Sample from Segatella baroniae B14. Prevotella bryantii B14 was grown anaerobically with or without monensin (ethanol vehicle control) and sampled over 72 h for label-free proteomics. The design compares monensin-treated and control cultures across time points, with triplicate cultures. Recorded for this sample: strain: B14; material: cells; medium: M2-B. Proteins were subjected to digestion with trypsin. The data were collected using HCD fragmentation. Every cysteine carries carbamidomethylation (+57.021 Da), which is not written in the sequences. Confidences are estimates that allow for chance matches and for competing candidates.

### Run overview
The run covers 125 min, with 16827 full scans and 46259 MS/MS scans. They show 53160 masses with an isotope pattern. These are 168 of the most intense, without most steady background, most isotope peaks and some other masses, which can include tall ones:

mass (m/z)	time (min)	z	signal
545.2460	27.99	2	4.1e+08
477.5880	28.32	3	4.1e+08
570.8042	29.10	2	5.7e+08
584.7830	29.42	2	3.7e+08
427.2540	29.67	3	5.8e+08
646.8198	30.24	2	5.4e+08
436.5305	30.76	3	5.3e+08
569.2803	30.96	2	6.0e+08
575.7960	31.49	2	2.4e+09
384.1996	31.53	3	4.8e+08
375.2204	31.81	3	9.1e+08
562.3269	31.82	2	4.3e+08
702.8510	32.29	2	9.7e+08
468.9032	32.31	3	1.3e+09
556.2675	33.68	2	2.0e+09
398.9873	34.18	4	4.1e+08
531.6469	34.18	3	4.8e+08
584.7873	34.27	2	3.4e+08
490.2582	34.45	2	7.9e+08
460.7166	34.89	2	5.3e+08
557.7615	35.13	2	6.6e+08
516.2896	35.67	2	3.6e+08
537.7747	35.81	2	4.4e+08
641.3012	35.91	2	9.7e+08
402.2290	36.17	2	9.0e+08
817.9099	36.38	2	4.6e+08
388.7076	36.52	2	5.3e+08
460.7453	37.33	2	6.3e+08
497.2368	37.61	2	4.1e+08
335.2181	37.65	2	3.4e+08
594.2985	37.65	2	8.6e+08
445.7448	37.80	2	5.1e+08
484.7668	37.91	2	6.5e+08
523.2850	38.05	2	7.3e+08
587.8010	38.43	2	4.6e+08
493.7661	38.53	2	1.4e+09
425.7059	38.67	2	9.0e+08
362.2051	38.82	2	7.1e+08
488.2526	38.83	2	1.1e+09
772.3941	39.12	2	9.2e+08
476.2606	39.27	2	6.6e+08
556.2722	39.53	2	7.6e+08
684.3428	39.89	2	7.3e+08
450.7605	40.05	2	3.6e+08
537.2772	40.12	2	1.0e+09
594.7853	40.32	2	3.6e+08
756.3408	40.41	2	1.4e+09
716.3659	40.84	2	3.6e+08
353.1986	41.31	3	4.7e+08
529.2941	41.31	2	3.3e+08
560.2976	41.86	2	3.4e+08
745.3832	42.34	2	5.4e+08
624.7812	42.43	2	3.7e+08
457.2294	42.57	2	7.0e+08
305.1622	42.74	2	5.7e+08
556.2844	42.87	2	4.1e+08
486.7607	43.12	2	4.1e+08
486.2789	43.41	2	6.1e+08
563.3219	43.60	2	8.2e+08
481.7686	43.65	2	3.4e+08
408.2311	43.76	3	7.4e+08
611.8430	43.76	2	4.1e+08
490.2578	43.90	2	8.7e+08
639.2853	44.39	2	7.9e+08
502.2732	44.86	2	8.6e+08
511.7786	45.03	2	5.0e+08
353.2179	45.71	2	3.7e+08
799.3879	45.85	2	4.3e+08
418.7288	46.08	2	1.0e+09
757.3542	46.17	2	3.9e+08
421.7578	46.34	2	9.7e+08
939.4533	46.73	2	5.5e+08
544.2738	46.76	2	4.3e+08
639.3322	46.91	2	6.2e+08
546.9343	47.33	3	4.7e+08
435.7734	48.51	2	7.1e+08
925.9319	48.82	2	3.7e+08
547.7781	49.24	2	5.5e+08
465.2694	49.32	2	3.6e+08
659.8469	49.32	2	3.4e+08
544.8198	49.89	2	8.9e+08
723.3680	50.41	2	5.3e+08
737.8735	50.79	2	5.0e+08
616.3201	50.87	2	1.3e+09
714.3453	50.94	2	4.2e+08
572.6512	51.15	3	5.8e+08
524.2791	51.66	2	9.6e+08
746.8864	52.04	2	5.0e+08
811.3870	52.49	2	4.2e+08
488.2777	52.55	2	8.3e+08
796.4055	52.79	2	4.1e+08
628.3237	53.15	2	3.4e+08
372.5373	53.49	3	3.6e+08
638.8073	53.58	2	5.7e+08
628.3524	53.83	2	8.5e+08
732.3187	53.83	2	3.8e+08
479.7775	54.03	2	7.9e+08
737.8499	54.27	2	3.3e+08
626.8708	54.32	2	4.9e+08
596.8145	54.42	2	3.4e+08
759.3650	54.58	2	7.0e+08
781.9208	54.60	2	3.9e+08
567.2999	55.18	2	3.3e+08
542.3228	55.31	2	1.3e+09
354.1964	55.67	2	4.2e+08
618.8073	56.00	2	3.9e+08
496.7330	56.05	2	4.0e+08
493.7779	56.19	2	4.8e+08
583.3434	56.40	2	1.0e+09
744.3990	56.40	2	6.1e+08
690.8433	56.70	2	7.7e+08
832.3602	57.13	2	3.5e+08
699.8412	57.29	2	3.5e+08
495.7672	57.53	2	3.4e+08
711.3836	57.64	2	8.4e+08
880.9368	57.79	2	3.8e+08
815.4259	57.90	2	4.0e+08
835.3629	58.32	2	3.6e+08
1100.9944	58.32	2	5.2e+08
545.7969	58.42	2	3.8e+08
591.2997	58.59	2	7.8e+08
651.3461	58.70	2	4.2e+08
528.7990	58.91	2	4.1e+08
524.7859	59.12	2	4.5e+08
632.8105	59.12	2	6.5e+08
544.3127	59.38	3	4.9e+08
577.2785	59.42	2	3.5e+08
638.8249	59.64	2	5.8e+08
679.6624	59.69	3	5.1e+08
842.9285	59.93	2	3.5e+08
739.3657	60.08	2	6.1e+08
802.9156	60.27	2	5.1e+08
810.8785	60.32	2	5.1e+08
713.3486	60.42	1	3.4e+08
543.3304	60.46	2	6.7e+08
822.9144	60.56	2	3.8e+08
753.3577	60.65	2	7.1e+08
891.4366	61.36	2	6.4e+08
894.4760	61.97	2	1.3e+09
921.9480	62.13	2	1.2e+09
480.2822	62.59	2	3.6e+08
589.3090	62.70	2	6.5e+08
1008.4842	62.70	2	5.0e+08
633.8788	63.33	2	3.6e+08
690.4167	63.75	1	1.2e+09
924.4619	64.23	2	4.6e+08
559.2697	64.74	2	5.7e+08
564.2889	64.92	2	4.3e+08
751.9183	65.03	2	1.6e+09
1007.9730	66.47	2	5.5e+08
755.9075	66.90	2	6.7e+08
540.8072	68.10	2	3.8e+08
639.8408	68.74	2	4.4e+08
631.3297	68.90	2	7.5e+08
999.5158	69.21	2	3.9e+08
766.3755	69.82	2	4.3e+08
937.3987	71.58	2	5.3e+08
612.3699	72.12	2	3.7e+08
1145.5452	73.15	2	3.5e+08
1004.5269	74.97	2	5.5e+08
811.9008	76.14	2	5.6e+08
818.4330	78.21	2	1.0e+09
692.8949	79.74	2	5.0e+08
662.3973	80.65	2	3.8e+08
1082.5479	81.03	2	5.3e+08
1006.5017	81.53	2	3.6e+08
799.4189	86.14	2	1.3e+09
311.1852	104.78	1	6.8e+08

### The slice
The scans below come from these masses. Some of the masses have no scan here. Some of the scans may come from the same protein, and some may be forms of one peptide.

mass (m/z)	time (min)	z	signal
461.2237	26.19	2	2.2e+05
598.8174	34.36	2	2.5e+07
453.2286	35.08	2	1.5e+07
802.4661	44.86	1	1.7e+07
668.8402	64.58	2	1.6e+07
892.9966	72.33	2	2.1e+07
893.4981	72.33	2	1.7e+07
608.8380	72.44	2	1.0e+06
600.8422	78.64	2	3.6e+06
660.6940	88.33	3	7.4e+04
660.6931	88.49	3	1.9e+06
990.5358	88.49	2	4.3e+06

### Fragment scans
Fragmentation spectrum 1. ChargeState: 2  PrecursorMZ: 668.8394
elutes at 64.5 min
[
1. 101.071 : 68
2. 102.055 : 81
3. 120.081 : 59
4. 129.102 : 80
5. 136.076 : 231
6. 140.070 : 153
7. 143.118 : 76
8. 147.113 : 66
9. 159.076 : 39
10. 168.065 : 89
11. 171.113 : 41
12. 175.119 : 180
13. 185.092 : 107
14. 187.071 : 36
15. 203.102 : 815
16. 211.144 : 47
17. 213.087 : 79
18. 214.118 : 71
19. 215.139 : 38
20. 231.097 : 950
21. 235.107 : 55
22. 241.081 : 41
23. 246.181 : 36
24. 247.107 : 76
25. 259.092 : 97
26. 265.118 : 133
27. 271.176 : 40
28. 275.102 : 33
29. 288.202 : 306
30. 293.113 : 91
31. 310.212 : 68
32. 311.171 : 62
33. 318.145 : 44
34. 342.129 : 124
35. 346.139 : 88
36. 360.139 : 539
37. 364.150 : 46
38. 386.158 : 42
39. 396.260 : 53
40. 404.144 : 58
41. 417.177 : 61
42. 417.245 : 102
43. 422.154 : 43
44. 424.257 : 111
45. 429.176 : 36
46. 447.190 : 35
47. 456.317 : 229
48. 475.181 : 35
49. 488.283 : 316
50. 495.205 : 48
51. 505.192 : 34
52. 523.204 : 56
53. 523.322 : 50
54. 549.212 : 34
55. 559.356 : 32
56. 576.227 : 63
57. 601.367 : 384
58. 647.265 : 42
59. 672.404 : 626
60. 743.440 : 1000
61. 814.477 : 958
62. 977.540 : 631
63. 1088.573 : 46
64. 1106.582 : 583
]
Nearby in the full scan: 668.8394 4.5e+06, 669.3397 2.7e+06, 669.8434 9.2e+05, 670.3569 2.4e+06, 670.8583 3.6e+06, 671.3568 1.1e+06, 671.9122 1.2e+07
Annotation:
175.12	y1 +R
288.20	y2 +L
417.25	y3 +E
488.28	y4 +A
601.37	y5 +L
672.40	y6 +A
743.44	y7 +A
814.48	y8 +A
977.54	y9 +Y
1106.58	y10 +E
231.10	b2 +TE
360.14	b3 +E
523.20	b4 +Y
271.18	y2-NH3
1088.57	y10-H2O
213.09	b2-H2O
342.13	b3-H2O
505.19	b4-H2O
576.23	b5-H2O
647.27	b6-H2O
203.10	a2
495.21	a4
214.12	int(AAA)
235.11	int(YA)
241.08	int(EE-H2O)
259.09	int(EE)
265.12	int(EY-CO)
275.10	int(EY-H2O)
293.11	int(EY)
346.14	int(EYA-H2O)
364.15	int(EYA)
404.14	int(EEY-H2O)
422.15	int(EEY)
102.06	Imm-E
136.08	Imm-Y
ID: TEEYAAALAELR [0.99]
Protein: Phosphate acetyltransferase (pta, D8DU71, Segatella baroniae)

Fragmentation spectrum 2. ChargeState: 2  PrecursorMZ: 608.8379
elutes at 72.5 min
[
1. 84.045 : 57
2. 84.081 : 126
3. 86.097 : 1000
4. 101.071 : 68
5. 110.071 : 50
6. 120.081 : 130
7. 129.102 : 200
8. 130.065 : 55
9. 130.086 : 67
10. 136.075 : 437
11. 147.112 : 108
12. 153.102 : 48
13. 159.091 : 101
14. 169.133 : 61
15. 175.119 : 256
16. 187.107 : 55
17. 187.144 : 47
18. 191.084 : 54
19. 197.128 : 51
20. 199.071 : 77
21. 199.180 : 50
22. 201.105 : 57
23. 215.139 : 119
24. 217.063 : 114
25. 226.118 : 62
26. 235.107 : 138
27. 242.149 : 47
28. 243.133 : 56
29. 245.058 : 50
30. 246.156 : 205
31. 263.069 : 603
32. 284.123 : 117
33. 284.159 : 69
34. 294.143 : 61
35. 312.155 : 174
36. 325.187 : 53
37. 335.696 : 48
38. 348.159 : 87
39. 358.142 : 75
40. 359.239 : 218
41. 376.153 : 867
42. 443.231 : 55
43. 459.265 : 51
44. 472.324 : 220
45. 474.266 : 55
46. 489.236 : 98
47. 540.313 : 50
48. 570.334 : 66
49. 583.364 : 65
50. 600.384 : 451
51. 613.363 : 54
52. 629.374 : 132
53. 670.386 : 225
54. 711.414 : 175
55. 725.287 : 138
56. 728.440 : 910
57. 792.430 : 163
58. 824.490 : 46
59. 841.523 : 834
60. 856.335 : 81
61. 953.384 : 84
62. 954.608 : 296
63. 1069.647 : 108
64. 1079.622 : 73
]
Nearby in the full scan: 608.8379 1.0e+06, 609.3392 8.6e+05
Annotation:
175.12	y1 +R
246.16	y2 +A
359.24	y3 +I
472.32	y4 +I
600.38	y5 +Q
728.44	y6 +Q
841.52	y7 +L
954.61	y8 +L
263.07	b2 +M(ox)D
376.15	b3 +L
489.24	b4 +L
711.41	y6-NH3
824.49	y7-NH3
199.07	b2-CH4SO
245.06	b2-H2O
312.16	b3-CH4SO
358.14	b3-H2O
348.16	a3
242.15	int(LQ)
84.05	Imm-Q-NH3
86.10	Imm-L/I
101.07	Imm-Q
ID: M(ox)DLLQQIIAR [0.99]
Protein: Phosphate acetyltransferase (pta, D8DU71, Segatella baroniae)

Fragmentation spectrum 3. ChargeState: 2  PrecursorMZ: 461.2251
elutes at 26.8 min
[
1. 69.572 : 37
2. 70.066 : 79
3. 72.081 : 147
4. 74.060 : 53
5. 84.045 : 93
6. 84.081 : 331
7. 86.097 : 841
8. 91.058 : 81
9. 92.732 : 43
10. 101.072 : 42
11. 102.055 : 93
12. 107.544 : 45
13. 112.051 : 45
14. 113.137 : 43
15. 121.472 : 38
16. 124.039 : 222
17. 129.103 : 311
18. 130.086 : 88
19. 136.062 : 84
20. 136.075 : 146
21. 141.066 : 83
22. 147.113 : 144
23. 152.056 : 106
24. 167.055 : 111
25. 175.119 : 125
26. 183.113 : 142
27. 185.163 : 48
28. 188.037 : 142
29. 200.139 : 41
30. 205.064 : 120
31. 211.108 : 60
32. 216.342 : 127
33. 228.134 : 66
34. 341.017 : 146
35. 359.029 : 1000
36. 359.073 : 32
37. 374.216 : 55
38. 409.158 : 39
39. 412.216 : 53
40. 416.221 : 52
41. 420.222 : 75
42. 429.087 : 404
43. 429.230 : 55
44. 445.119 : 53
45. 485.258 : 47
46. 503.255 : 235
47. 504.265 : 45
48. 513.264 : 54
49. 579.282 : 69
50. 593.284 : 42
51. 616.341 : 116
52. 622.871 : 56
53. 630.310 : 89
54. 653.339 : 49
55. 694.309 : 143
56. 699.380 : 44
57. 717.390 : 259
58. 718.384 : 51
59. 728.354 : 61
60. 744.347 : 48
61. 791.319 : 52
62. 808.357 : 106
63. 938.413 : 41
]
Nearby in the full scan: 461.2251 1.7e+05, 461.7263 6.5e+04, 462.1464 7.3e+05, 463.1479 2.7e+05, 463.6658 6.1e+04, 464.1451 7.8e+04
Annotation:
175.12	y1 +R
374.22	y3 +QA
503.26	y4 +E
616.34	y5 +I
717.39	y6 +T
205.06	b2 +GM(ox)
699.38	y6-H2O
141.07	b2-CH4SO
429.23	p-CH4SO²⁺
74.06	Imm-T
84.05	Imm-E-H2O
86.10	Imm-L/I
101.07	Imm-Q
102.06	Imm-E
ID: GM(ox)TIEQAR [0.99]
Protein: Phosphate acetyltransferase (pta, D8DU71, Segatella baroniae)

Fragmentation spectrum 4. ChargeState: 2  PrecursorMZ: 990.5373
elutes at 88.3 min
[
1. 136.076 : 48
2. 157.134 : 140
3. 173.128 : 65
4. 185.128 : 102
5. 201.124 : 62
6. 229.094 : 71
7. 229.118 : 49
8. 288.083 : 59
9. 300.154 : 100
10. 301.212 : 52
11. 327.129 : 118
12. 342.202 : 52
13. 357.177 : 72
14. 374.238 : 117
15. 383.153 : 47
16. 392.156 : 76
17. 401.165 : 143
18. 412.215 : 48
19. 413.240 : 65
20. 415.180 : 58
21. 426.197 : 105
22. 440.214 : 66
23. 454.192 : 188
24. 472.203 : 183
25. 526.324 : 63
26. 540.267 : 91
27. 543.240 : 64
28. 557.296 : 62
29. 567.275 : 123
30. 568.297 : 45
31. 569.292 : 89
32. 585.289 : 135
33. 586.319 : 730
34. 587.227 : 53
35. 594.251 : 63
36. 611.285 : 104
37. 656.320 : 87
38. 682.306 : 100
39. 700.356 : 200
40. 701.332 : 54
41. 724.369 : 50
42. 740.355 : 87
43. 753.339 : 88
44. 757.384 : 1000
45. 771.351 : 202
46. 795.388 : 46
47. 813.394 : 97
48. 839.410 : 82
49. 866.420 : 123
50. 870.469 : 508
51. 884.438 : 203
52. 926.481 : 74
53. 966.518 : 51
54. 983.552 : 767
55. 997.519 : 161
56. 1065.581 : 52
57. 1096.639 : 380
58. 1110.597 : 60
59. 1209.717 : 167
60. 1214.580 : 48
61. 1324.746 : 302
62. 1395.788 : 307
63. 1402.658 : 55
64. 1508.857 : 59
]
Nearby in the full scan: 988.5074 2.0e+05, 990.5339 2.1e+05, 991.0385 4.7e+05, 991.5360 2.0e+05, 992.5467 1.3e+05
Annotation:
374.24	y3 +NLK
586.32	y5 +PD
700.36	y6 +N
757.38	y7 +G
870.47	y8 +I
983.55	y9 +L
1096.64	y10 +I
1209.72	y11 +L
1324.75	y12 +D
1395.79	y13 +A
1508.86	y14 +L
185.13	b2 +AL
357.18	b4 +GD
472.20	b5 +D
585.29	b6 +L
656.32	b7 +A
771.35	b8 +D
884.44	b9 +L
997.52	b10 +I
1110.60	b11 +L
569.29	y5-NH3
740.36	y7-NH3
966.52	y9-NH3
454.19	b5-H2O
567.28	b6-H2O
753.34	b8-H2O
866.42	b9-H2O
157.13	a2
557.30	a6
201.12	int(DL-CO)
229.12	int(DL)
288.08	int(GDD)
300.15	int(DLA)
327.13	int(NPD)
342.20	int(DLI)
401.17	int(LGDD)
413.24	int(LADL)
415.18	int(DDLA)
440.21	int(PDNL)
ID: ALGDDLADLILIGNPDNLK [0.99]
Protein: Phosphate acetyltransferase (pta, D8DU71, Segatella baroniae)

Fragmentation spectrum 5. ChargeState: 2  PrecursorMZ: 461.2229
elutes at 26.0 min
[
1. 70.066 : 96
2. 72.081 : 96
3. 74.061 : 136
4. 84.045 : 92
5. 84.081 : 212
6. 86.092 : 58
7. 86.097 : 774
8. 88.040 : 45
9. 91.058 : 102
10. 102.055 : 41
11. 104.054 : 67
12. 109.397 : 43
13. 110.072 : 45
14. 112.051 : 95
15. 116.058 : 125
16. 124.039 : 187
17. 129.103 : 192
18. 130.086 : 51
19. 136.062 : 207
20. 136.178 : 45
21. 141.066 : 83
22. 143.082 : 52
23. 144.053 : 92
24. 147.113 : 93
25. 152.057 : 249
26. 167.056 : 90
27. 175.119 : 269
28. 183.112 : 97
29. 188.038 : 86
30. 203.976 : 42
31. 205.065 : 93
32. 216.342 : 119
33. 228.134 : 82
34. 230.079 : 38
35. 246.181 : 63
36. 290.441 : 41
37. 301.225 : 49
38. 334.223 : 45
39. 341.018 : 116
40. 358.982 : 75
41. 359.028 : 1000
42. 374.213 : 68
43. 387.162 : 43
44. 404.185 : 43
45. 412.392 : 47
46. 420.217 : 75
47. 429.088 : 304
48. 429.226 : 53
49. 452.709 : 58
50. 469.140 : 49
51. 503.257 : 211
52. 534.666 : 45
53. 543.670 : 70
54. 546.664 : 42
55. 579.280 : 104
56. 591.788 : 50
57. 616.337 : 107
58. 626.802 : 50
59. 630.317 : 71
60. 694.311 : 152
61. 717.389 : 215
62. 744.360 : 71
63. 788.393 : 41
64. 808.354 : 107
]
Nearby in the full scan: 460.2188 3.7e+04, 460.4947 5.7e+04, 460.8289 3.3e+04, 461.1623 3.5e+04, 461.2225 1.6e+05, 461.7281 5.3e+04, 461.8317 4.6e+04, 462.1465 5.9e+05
The same precursor as scan 3. The peaks in common include that scan's b2, y1, y3, y4, y5 and y6.
Annotation:
175.12	y1 +R
374.21	y3 +QA
503.26	y4 +E
616.34	y5 +I
717.39	y6 +T
205.07	b2 +GM(ox)
141.07	b2-CH4SO
429.23	p-CH4SO²⁺
452.71	p-NH3²⁺
74.06	Imm-T
84.05	Imm-E-H2O
86.10	Imm-L/I
102.06	Imm-E
104.05	Imm-M
ID: GM(ox)TIEQAR [0.90]
Protein: Phosphate acetyltransferase (pta, D8DU71, Segatella baroniae)

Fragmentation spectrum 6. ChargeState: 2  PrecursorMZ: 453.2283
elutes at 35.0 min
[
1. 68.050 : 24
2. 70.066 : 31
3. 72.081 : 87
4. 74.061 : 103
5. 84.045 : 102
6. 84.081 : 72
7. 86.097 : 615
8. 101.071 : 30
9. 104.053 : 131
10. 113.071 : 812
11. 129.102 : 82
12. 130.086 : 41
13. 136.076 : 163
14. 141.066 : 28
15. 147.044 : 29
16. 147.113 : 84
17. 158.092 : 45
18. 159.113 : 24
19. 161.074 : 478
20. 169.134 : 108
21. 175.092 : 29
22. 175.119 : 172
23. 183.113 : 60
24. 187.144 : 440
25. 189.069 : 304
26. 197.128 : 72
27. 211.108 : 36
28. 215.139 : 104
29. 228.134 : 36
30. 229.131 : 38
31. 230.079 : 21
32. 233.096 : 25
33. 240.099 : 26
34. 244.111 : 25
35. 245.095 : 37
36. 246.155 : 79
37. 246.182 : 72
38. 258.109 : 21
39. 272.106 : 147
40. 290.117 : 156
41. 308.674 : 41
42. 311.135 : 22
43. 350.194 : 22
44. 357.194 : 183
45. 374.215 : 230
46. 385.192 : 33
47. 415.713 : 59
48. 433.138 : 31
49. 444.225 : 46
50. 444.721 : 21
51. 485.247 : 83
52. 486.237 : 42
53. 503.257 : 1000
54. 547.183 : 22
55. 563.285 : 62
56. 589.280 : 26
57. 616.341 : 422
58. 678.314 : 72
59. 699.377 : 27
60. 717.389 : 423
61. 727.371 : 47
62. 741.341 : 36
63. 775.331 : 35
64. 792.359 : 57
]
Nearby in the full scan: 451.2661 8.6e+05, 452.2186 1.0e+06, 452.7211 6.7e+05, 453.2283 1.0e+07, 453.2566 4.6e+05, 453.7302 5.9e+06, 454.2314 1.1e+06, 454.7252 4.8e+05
Relative to scan 5, this peptide measures about 15.99 Da lighter. The peaks in common include that scan's y1, y3, y4, y5 and y6. Shifted by that mass: that scan's b2 to 189.07.
Annotation:
175.12	y1 +R
246.16	y2 +A
374.22	y3 +Q
503.26	y4 +E
616.34	y5 +I
308.67	y5²⁺
717.39	y6 +T
189.07	b2 +GM
290.12	b3 +T
158.09	y1-NH3
229.13	y2-NH3
485.25	y4-H2O
699.38	y6-H2O
350.19	y6-H2O²⁺
415.71	y7-H2O²⁺
272.11	b3-H2O
385.19	b4-H2O
161.07	a2
444.23	p-H2O²⁺
187.14	int(TI-CO)
197.13	int(TI-H2O)
215.14	int(TI)
233.10	int(MT)
240.10	int(EQ-H2O)
258.11	int(EQ)
74.06	Imm-T
84.05	Imm-E-H2O
86.10	Imm-L/I
101.07	Imm-Q
104.05	Imm-M
ID: GMTIEQAR [0.99]
Protein: Phosphate acetyltransferase (pta, D8DU71, Segatella baroniae)

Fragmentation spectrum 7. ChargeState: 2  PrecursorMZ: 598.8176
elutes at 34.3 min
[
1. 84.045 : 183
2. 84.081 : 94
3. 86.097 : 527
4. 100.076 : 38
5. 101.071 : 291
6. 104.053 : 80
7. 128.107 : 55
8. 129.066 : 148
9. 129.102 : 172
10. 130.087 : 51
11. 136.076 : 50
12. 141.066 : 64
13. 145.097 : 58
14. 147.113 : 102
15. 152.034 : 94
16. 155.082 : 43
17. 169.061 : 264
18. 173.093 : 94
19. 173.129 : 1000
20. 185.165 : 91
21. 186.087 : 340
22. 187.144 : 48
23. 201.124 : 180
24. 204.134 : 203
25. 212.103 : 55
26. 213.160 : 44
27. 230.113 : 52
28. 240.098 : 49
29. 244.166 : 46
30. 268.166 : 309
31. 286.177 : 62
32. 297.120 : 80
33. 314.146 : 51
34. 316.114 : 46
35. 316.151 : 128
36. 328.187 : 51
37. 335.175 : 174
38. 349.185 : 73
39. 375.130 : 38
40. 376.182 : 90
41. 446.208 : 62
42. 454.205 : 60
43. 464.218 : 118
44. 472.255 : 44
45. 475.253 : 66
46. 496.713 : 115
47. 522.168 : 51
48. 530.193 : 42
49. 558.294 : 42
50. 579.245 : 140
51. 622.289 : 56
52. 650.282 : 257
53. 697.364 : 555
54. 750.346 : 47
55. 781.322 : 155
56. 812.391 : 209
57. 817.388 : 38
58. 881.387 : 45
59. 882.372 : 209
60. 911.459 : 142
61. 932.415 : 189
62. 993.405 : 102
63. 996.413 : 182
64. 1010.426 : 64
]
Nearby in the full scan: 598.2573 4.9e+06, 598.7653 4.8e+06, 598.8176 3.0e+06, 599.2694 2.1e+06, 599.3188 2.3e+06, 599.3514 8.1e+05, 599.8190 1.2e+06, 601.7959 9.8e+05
Annotation:
147.11	y1 +K
244.17	y2 +P
472.26	y4 +NN
697.36	y6 +PQ
349.19	y6²⁺
812.39	y7 +D
911.46	y8 +V
173.09	b2 +AT
286.18	b3 +I
129.10	y1-H2O
130.09	y1-NH3
155.08	b2-H2O
268.17	b3-H2O
145.10	a2
328.19	int(IVD)
454.21	int(PQNN)
84.05	Imm-Q-NH3
84.08	Imm-K-NH3
86.10	Imm-L/I
101.07	Imm-Q
ID: ATIVDPQNNPK [0.99]
Protein: Phosphate acetyltransferase (pta, D8DU71, Segatella baroniae)

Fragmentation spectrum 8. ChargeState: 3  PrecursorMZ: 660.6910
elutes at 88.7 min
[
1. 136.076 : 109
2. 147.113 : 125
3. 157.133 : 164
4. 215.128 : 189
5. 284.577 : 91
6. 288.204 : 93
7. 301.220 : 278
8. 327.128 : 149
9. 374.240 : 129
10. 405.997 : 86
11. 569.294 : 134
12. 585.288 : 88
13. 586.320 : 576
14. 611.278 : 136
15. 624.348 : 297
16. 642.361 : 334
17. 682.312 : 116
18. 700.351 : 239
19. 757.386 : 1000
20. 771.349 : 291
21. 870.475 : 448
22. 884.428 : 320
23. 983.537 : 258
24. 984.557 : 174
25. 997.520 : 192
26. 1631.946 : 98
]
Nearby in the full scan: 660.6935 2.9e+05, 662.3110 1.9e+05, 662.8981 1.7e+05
The same neutral mass as scan 4, at another charge and at about the same time. Shared peaks include that scan's b9, b10, y3, y5, y6, y7, y8 and y9.
Annotation:
147.11	y1 +K
374.24	y3 +NL
586.32	y5 +PD
700.35	y6 +N
757.39	y7 +G
870.48	y8 +I
983.54	y9 +L
585.29	b6
771.35	b8 +AD
884.43	b9 +L
997.52	b10 +I
569.29	y5-NH3
157.13	a2
327.13	int(NPD)
ID: ALGDDLADLILIGNPDNLK [0.99]
Protein: Phosphate acetyltransferase (pta, D8DU71, Segatella baroniae)

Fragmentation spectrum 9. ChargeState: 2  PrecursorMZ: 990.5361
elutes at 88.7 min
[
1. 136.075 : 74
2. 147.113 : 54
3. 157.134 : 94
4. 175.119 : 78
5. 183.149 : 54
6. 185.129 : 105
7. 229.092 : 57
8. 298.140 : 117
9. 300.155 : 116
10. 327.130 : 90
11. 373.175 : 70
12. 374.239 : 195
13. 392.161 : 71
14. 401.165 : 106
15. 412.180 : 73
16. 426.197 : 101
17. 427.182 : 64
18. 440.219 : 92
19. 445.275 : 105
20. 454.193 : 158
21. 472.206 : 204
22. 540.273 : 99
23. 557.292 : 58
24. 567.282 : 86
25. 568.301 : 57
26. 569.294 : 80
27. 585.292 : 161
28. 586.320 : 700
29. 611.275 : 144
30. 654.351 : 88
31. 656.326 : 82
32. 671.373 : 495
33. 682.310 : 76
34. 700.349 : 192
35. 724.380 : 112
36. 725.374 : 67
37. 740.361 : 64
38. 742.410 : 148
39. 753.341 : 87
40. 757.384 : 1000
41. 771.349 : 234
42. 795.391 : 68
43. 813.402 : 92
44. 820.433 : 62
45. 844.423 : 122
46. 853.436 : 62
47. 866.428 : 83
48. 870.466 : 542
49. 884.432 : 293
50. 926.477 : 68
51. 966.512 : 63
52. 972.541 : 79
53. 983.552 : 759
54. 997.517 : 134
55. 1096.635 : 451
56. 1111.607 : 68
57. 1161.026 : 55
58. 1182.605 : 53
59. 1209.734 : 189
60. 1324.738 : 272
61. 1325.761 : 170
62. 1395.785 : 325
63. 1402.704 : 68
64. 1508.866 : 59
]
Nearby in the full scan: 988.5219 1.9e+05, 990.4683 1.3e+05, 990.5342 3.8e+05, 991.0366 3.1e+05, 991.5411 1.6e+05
Same precursor as scan 4 and at about the same time. Recurring here: scan 4's y7, y8, y9, y10, y11, y12, y13 and y14.
Annotation:
147.11	y1 +K
374.24	y3 +NL
586.32	y5 +PD
700.35	y6 +N
757.38	y7 +G
870.47	y8 +I
983.55	y9 +L
1096.64	y10 +I
1209.73	y11 +L
1324.74	y12 +D
1395.79	y13 +A
1508.87	y14 +L
185.13	b2 +AL
472.21	b5 +GDD
585.29	b6 +L
656.33	b7 +A
771.35	b8 +D
884.43	b9 +L
997.52	b10 +I
568.30	y5-H2O
569.29	y5-NH3
740.36	y7-NH3
853.44	y8-NH3
966.51	y9-NH3
454.19	b5-H2O
567.28	b6-H2O
753.34	b8-H2O
866.43	b9-H2O
157.13	a2
557.29	a6
300.16	int(DLA)
327.13	int(NPD)
401.17	int(LGDD)
ID: ALGDDLADLILIGNPDNLK [0.99]
Protein: Phosphate acetyltransferase (pta, D8DU71, Segatella baroniae)

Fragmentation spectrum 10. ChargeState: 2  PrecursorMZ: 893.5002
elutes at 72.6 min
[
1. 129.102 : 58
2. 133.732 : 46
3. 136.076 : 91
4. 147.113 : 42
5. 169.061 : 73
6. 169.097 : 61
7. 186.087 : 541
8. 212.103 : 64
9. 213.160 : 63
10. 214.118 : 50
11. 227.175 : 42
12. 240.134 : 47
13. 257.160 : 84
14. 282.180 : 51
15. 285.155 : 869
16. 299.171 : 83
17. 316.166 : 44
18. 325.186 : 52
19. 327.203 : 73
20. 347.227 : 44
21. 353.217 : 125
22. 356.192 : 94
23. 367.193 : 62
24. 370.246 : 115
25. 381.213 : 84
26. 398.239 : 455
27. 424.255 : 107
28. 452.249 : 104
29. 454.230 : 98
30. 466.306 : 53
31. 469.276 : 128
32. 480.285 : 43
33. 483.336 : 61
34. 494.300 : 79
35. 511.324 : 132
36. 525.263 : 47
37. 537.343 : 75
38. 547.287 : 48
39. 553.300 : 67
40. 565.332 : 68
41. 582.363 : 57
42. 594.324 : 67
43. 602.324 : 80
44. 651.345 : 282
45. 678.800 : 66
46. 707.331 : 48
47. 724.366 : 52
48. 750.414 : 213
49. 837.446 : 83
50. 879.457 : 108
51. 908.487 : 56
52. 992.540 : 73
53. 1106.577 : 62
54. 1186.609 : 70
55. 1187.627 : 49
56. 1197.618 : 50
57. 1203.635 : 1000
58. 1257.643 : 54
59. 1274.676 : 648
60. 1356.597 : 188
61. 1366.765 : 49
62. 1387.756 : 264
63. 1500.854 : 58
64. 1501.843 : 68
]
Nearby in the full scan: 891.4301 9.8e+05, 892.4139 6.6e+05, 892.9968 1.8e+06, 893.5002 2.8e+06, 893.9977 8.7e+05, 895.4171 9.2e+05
Annotation:
147.11	y1 +K
480.29	y4 +IGY
594.32	y5 +N
651.35	y6 +G
750.41	y7 +V
879.46	y8 +E
992.54	y9 +L
1106.58	y10 +N
1203.64	y11 +P
602.32	y11²⁺
1274.68	y12 +A
1387.76	y13 +I
186.09	b2 +AN
285.16	b3 +V
398.24	b4 +L
511.32	b5 +I
582.36	b6 +A
129.10	y1-H2O
1186.61	y11-NH3
1257.64	y12-NH3
169.06	b2-NH3
381.21	b4-NH3
494.30	b5-NH3
565.33	b6-NH3
257.16	a3
370.25	a4
169.10	int(AP)
212.10	int(PN)
213.16	int(VL)
214.12	int(NV)
227.18	int(LI)
282.18	int(IAP)
325.19	int(PNL)
327.20	int(NVL)
454.23	int(PNLE)
553.30	int(PNLEV)
136.08	Imm-Y
ID: ANVLIAPNLEVGNIGYK isolated at M+1 [0.99]
Protein: Phosphate acetyltransferase (pta, D8DU71, Segatella baroniae)

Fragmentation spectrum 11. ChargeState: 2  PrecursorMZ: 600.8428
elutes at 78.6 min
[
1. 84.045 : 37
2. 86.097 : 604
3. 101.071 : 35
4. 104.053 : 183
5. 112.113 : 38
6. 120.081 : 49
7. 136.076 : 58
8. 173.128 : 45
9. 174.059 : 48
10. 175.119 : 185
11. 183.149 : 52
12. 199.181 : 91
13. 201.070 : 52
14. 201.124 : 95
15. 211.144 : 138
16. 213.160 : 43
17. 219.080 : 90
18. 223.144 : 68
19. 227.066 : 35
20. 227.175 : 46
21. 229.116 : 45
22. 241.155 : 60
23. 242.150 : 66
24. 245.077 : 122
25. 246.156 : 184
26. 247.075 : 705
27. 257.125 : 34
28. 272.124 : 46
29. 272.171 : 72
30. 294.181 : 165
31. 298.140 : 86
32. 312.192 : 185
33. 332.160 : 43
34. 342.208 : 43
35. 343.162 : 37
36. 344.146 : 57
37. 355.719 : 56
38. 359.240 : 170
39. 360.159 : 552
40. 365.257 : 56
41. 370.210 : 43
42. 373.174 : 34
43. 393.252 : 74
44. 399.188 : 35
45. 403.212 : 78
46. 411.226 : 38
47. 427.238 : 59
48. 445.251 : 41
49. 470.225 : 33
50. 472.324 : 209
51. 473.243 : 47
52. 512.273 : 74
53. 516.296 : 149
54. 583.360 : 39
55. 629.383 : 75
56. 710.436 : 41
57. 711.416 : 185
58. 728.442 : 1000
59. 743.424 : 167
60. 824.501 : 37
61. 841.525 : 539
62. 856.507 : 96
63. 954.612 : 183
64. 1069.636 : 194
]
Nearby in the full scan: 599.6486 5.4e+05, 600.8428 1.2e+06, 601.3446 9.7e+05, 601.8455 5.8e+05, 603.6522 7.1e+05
Against scan 2, the neutral mass is about 15.99 Da lighter. The peaks in common include scan 2's y1, y2, y3, y4, y6, y7 and y8. Shifted by that mass: scan 2's b2 to 247.08, b3 to 360.16, b4 to 473.24.
Annotation:
175.12	y1 +R
246.16	y2 +A
359.24	y3 +I
472.32	y4 +I
728.44	y6 +QQ
841.53	y7 +L
954.61	y8 +L
1069.64	y9 +D
247.08	b2 +MD
360.16	b3 +L
473.24	b4 +L
583.36	y5-NH3
711.42	y6-NH3
824.50	y7-NH3
219.08	a2
445.25	a4
199.18	int(LL-CO)
201.12	int(DL-CO)
227.18	int(LL)
229.12	int(DL)
242.15	int(LQ)
257.13	int(QQ)
370.21	int(LQQ)
84.05	Imm-Q-NH3
86.10	Imm-L/I
101.07	Imm-Q
104.05	Imm-M
ID: MDLLQQIIAR [0.99]
Protein: Phosphate acetyltransferase (pta, D8DU71, Segatella baroniae)

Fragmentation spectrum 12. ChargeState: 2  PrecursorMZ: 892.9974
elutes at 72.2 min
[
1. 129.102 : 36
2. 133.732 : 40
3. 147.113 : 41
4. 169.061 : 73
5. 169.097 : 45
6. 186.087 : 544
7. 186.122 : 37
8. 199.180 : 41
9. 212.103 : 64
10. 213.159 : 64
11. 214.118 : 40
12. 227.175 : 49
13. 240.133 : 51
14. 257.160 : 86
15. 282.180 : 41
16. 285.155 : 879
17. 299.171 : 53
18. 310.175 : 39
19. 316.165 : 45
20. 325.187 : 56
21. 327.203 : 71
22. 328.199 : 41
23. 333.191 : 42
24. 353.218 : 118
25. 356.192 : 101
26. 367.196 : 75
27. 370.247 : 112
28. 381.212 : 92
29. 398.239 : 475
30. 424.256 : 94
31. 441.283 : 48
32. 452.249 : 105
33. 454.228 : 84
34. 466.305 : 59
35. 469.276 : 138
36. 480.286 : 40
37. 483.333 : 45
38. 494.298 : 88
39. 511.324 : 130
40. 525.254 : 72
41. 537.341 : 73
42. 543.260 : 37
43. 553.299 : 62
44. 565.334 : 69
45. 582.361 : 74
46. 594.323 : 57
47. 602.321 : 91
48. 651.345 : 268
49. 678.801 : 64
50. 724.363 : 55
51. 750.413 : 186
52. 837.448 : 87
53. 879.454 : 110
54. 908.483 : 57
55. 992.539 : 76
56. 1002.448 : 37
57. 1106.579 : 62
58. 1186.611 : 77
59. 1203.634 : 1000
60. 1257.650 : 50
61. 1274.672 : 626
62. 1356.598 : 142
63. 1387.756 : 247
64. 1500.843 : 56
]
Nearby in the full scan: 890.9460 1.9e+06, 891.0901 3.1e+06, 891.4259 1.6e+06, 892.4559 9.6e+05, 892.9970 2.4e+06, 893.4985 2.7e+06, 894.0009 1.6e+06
Annotation:
147.11	y1 +K
310.18	y2 +Y
367.20	y3 +G
480.29	y4 +I
594.32	y5 +N
651.35	y6 +G
750.41	y7 +V
879.45	y8 +E
992.54	y9 +L
1106.58	y10 +N
1203.63	y11 +P
602.32	y11²⁺
1274.67	y12 +A
1387.76	y13 +I
1500.84	y14 +L
186.09	b2 +AN
285.16	b3 +V
398.24	b4 +L
511.32	b5 +I
582.36	b6 +A
129.10	y1-H2O
1186.61	y11-NH3
1257.65	y12-NH3
169.06	b2-NH3
381.21	b4-NH3
494.30	b5-NH3
565.33	b6-NH3
257.16	a3
370.25	a4
169.10	int(AP)
186.12	int(NV-CO)
199.18	int(LI-CO)
212.10	int(PN)
213.16	int(VL)
214.12	int(NV)
227.18	int(LI)
282.18	int(IAP)
325.19	int(PNL)
327.20	int(NVL)
454.23	int(PNLE)
553.30	int(PNLEV)
ID: ANVLIAPNLEVGNIGYK [0.99]
Protein: Phosphate acetyltransferase (pta, D8DU71, Segatella baroniae)

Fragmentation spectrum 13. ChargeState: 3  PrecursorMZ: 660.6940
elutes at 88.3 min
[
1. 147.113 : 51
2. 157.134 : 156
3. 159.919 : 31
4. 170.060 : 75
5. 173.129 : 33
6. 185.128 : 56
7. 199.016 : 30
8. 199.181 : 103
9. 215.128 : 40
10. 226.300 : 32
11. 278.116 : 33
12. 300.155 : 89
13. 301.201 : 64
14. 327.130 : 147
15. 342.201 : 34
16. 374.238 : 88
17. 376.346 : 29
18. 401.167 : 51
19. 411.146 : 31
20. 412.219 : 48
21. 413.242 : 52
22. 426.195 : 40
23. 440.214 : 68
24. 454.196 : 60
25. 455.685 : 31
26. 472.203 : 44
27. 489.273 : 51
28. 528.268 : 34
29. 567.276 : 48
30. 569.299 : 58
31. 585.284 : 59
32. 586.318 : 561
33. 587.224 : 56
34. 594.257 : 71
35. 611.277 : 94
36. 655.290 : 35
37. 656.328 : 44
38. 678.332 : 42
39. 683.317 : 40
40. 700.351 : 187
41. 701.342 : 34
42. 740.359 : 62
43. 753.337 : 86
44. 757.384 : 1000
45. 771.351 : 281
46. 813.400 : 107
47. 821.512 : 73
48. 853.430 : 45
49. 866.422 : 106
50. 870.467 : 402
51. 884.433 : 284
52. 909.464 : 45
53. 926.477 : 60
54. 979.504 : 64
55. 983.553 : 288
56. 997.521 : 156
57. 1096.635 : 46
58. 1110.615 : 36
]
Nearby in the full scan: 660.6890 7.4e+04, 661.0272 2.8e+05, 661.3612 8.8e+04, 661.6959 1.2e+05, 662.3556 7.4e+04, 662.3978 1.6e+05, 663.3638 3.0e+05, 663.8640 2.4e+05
Same neutral mass as scan 4, in a different charge state and at about the same time. Shared peaks include scan 4's b10, b11, y3, y5, y7, y8, y9 and y10.
Annotation:
147.11	y1 +K
374.24	y3 +NL
586.32	y5 +PD
757.38	y7 +GN
870.47	y8 +I
983.55	y9 +L
1096.64	y10 +I
185.13	b2 +AL
472.20	b5 +GDD
585.28	b6 +L
656.33	b7 +A
771.35	b8 +D
884.43	b9 +L
997.52	b10 +I
1110.62	b11 +L
569.30	y5-NH3
740.36	y7-NH3
853.43	y8-NH3
454.20	b5-H2O
567.28	b6-H2O
753.34	b8-H2O
866.42	b9-H2O
979.50	b10-H2O
157.13	a2
300.16	int(DLA)
327.13	int(NPD)
342.20	int(DLI)
401.17	int(LGDD)
413.24	int(LADL)
440.21	int(PDNL)
ID: ALGDDLADLILIGNPDNLK [0.99]
Protein: Phosphate acetyltransferase (pta, D8DU71, Segatella baroniae)

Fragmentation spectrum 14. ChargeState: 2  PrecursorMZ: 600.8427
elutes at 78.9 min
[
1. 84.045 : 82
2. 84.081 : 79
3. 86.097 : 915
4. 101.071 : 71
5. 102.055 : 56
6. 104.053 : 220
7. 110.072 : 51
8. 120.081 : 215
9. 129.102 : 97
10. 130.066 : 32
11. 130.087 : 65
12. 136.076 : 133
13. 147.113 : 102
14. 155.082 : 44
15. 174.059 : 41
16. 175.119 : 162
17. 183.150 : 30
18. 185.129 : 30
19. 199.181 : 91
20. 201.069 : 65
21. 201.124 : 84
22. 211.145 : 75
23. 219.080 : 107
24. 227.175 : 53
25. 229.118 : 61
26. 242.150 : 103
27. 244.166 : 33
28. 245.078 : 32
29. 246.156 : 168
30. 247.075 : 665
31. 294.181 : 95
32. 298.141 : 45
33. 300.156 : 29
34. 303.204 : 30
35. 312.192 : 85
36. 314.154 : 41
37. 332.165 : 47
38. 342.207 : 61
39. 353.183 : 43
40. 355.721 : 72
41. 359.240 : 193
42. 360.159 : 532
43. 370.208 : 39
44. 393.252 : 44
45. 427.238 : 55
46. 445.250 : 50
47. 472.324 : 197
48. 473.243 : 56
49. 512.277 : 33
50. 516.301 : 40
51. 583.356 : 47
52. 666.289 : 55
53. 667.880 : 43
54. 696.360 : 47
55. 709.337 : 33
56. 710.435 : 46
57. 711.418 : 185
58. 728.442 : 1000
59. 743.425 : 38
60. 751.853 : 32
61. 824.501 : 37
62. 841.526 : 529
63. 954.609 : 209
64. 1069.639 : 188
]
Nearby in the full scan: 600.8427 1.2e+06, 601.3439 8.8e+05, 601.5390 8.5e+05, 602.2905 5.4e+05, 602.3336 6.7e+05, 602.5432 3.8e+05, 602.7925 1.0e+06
The same precursor as scan 11 and at about the same time. Recurring here: that scan's y1, y2, y3, y4, y6, y7, y8 and y9.
Annotation:
175.12	y1 +R
246.16	y2 +A
359.24	y3 +I
472.32	y4 +I
728.44	y6 +QQ
841.53	y7 +L
954.61	y8 +L
1069.64	y9 +D
247.08	b2 +MD
360.16	b3 +L
473.24	b4 +L
583.36	y5-NH3
711.42	y6-NH3
824.50	y7-NH3
219.08	a2
332.17	a3
445.25	a4
185.13	int(IA)
199.18	int(LL-CO)
201.12	int(DL-CO)
227.18	int(LL)
229.12	int(DL)
242.15	int(LQ)
370.21	int(LQQ)
84.05	Imm-Q-NH3
86.10	Imm-L/I
101.07	Imm-Q
104.05	Imm-M
ID: MDLLQQIIAR [0.99]
Protein: Phosphate acetyltransferase (pta, D8DU71, Segatella baroniae)

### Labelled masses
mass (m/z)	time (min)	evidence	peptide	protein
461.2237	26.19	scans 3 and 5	GM(ox)TIEQAR	pta
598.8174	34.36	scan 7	ATIVDPQNNPK	pta
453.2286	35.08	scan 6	GMTIEQAR	pta
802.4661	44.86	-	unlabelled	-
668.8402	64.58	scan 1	TEEYAAALAELR	pta
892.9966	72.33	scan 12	ANVLIAPNLEVGNIGYK	pta
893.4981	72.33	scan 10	ANVLIAPNLEVGNIGYK isolated at M+1	pta
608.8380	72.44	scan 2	M(ox)DLLQQIIAR	pta
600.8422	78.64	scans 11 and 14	MDLLQQIIAR	pta
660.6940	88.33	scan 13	ALGDDLADLILIGNPDNLK	pta
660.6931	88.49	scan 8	ALGDDLADLILIGNPDNLK	pta
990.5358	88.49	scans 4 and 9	ALGDDLADLILIGNPDNLK	pta

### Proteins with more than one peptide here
- Scans 1, 2, 3, 4, 5, 6, 7, 8, 9, 10, 11, 12, 13 and 14: 6 peptides of Phosphate acetyltransferase (pta, D8DU71, Segatella baroniae). These scans cover residues 1-10, 35-53, 67-89, 93-100 and 281-297 of its 348 residues.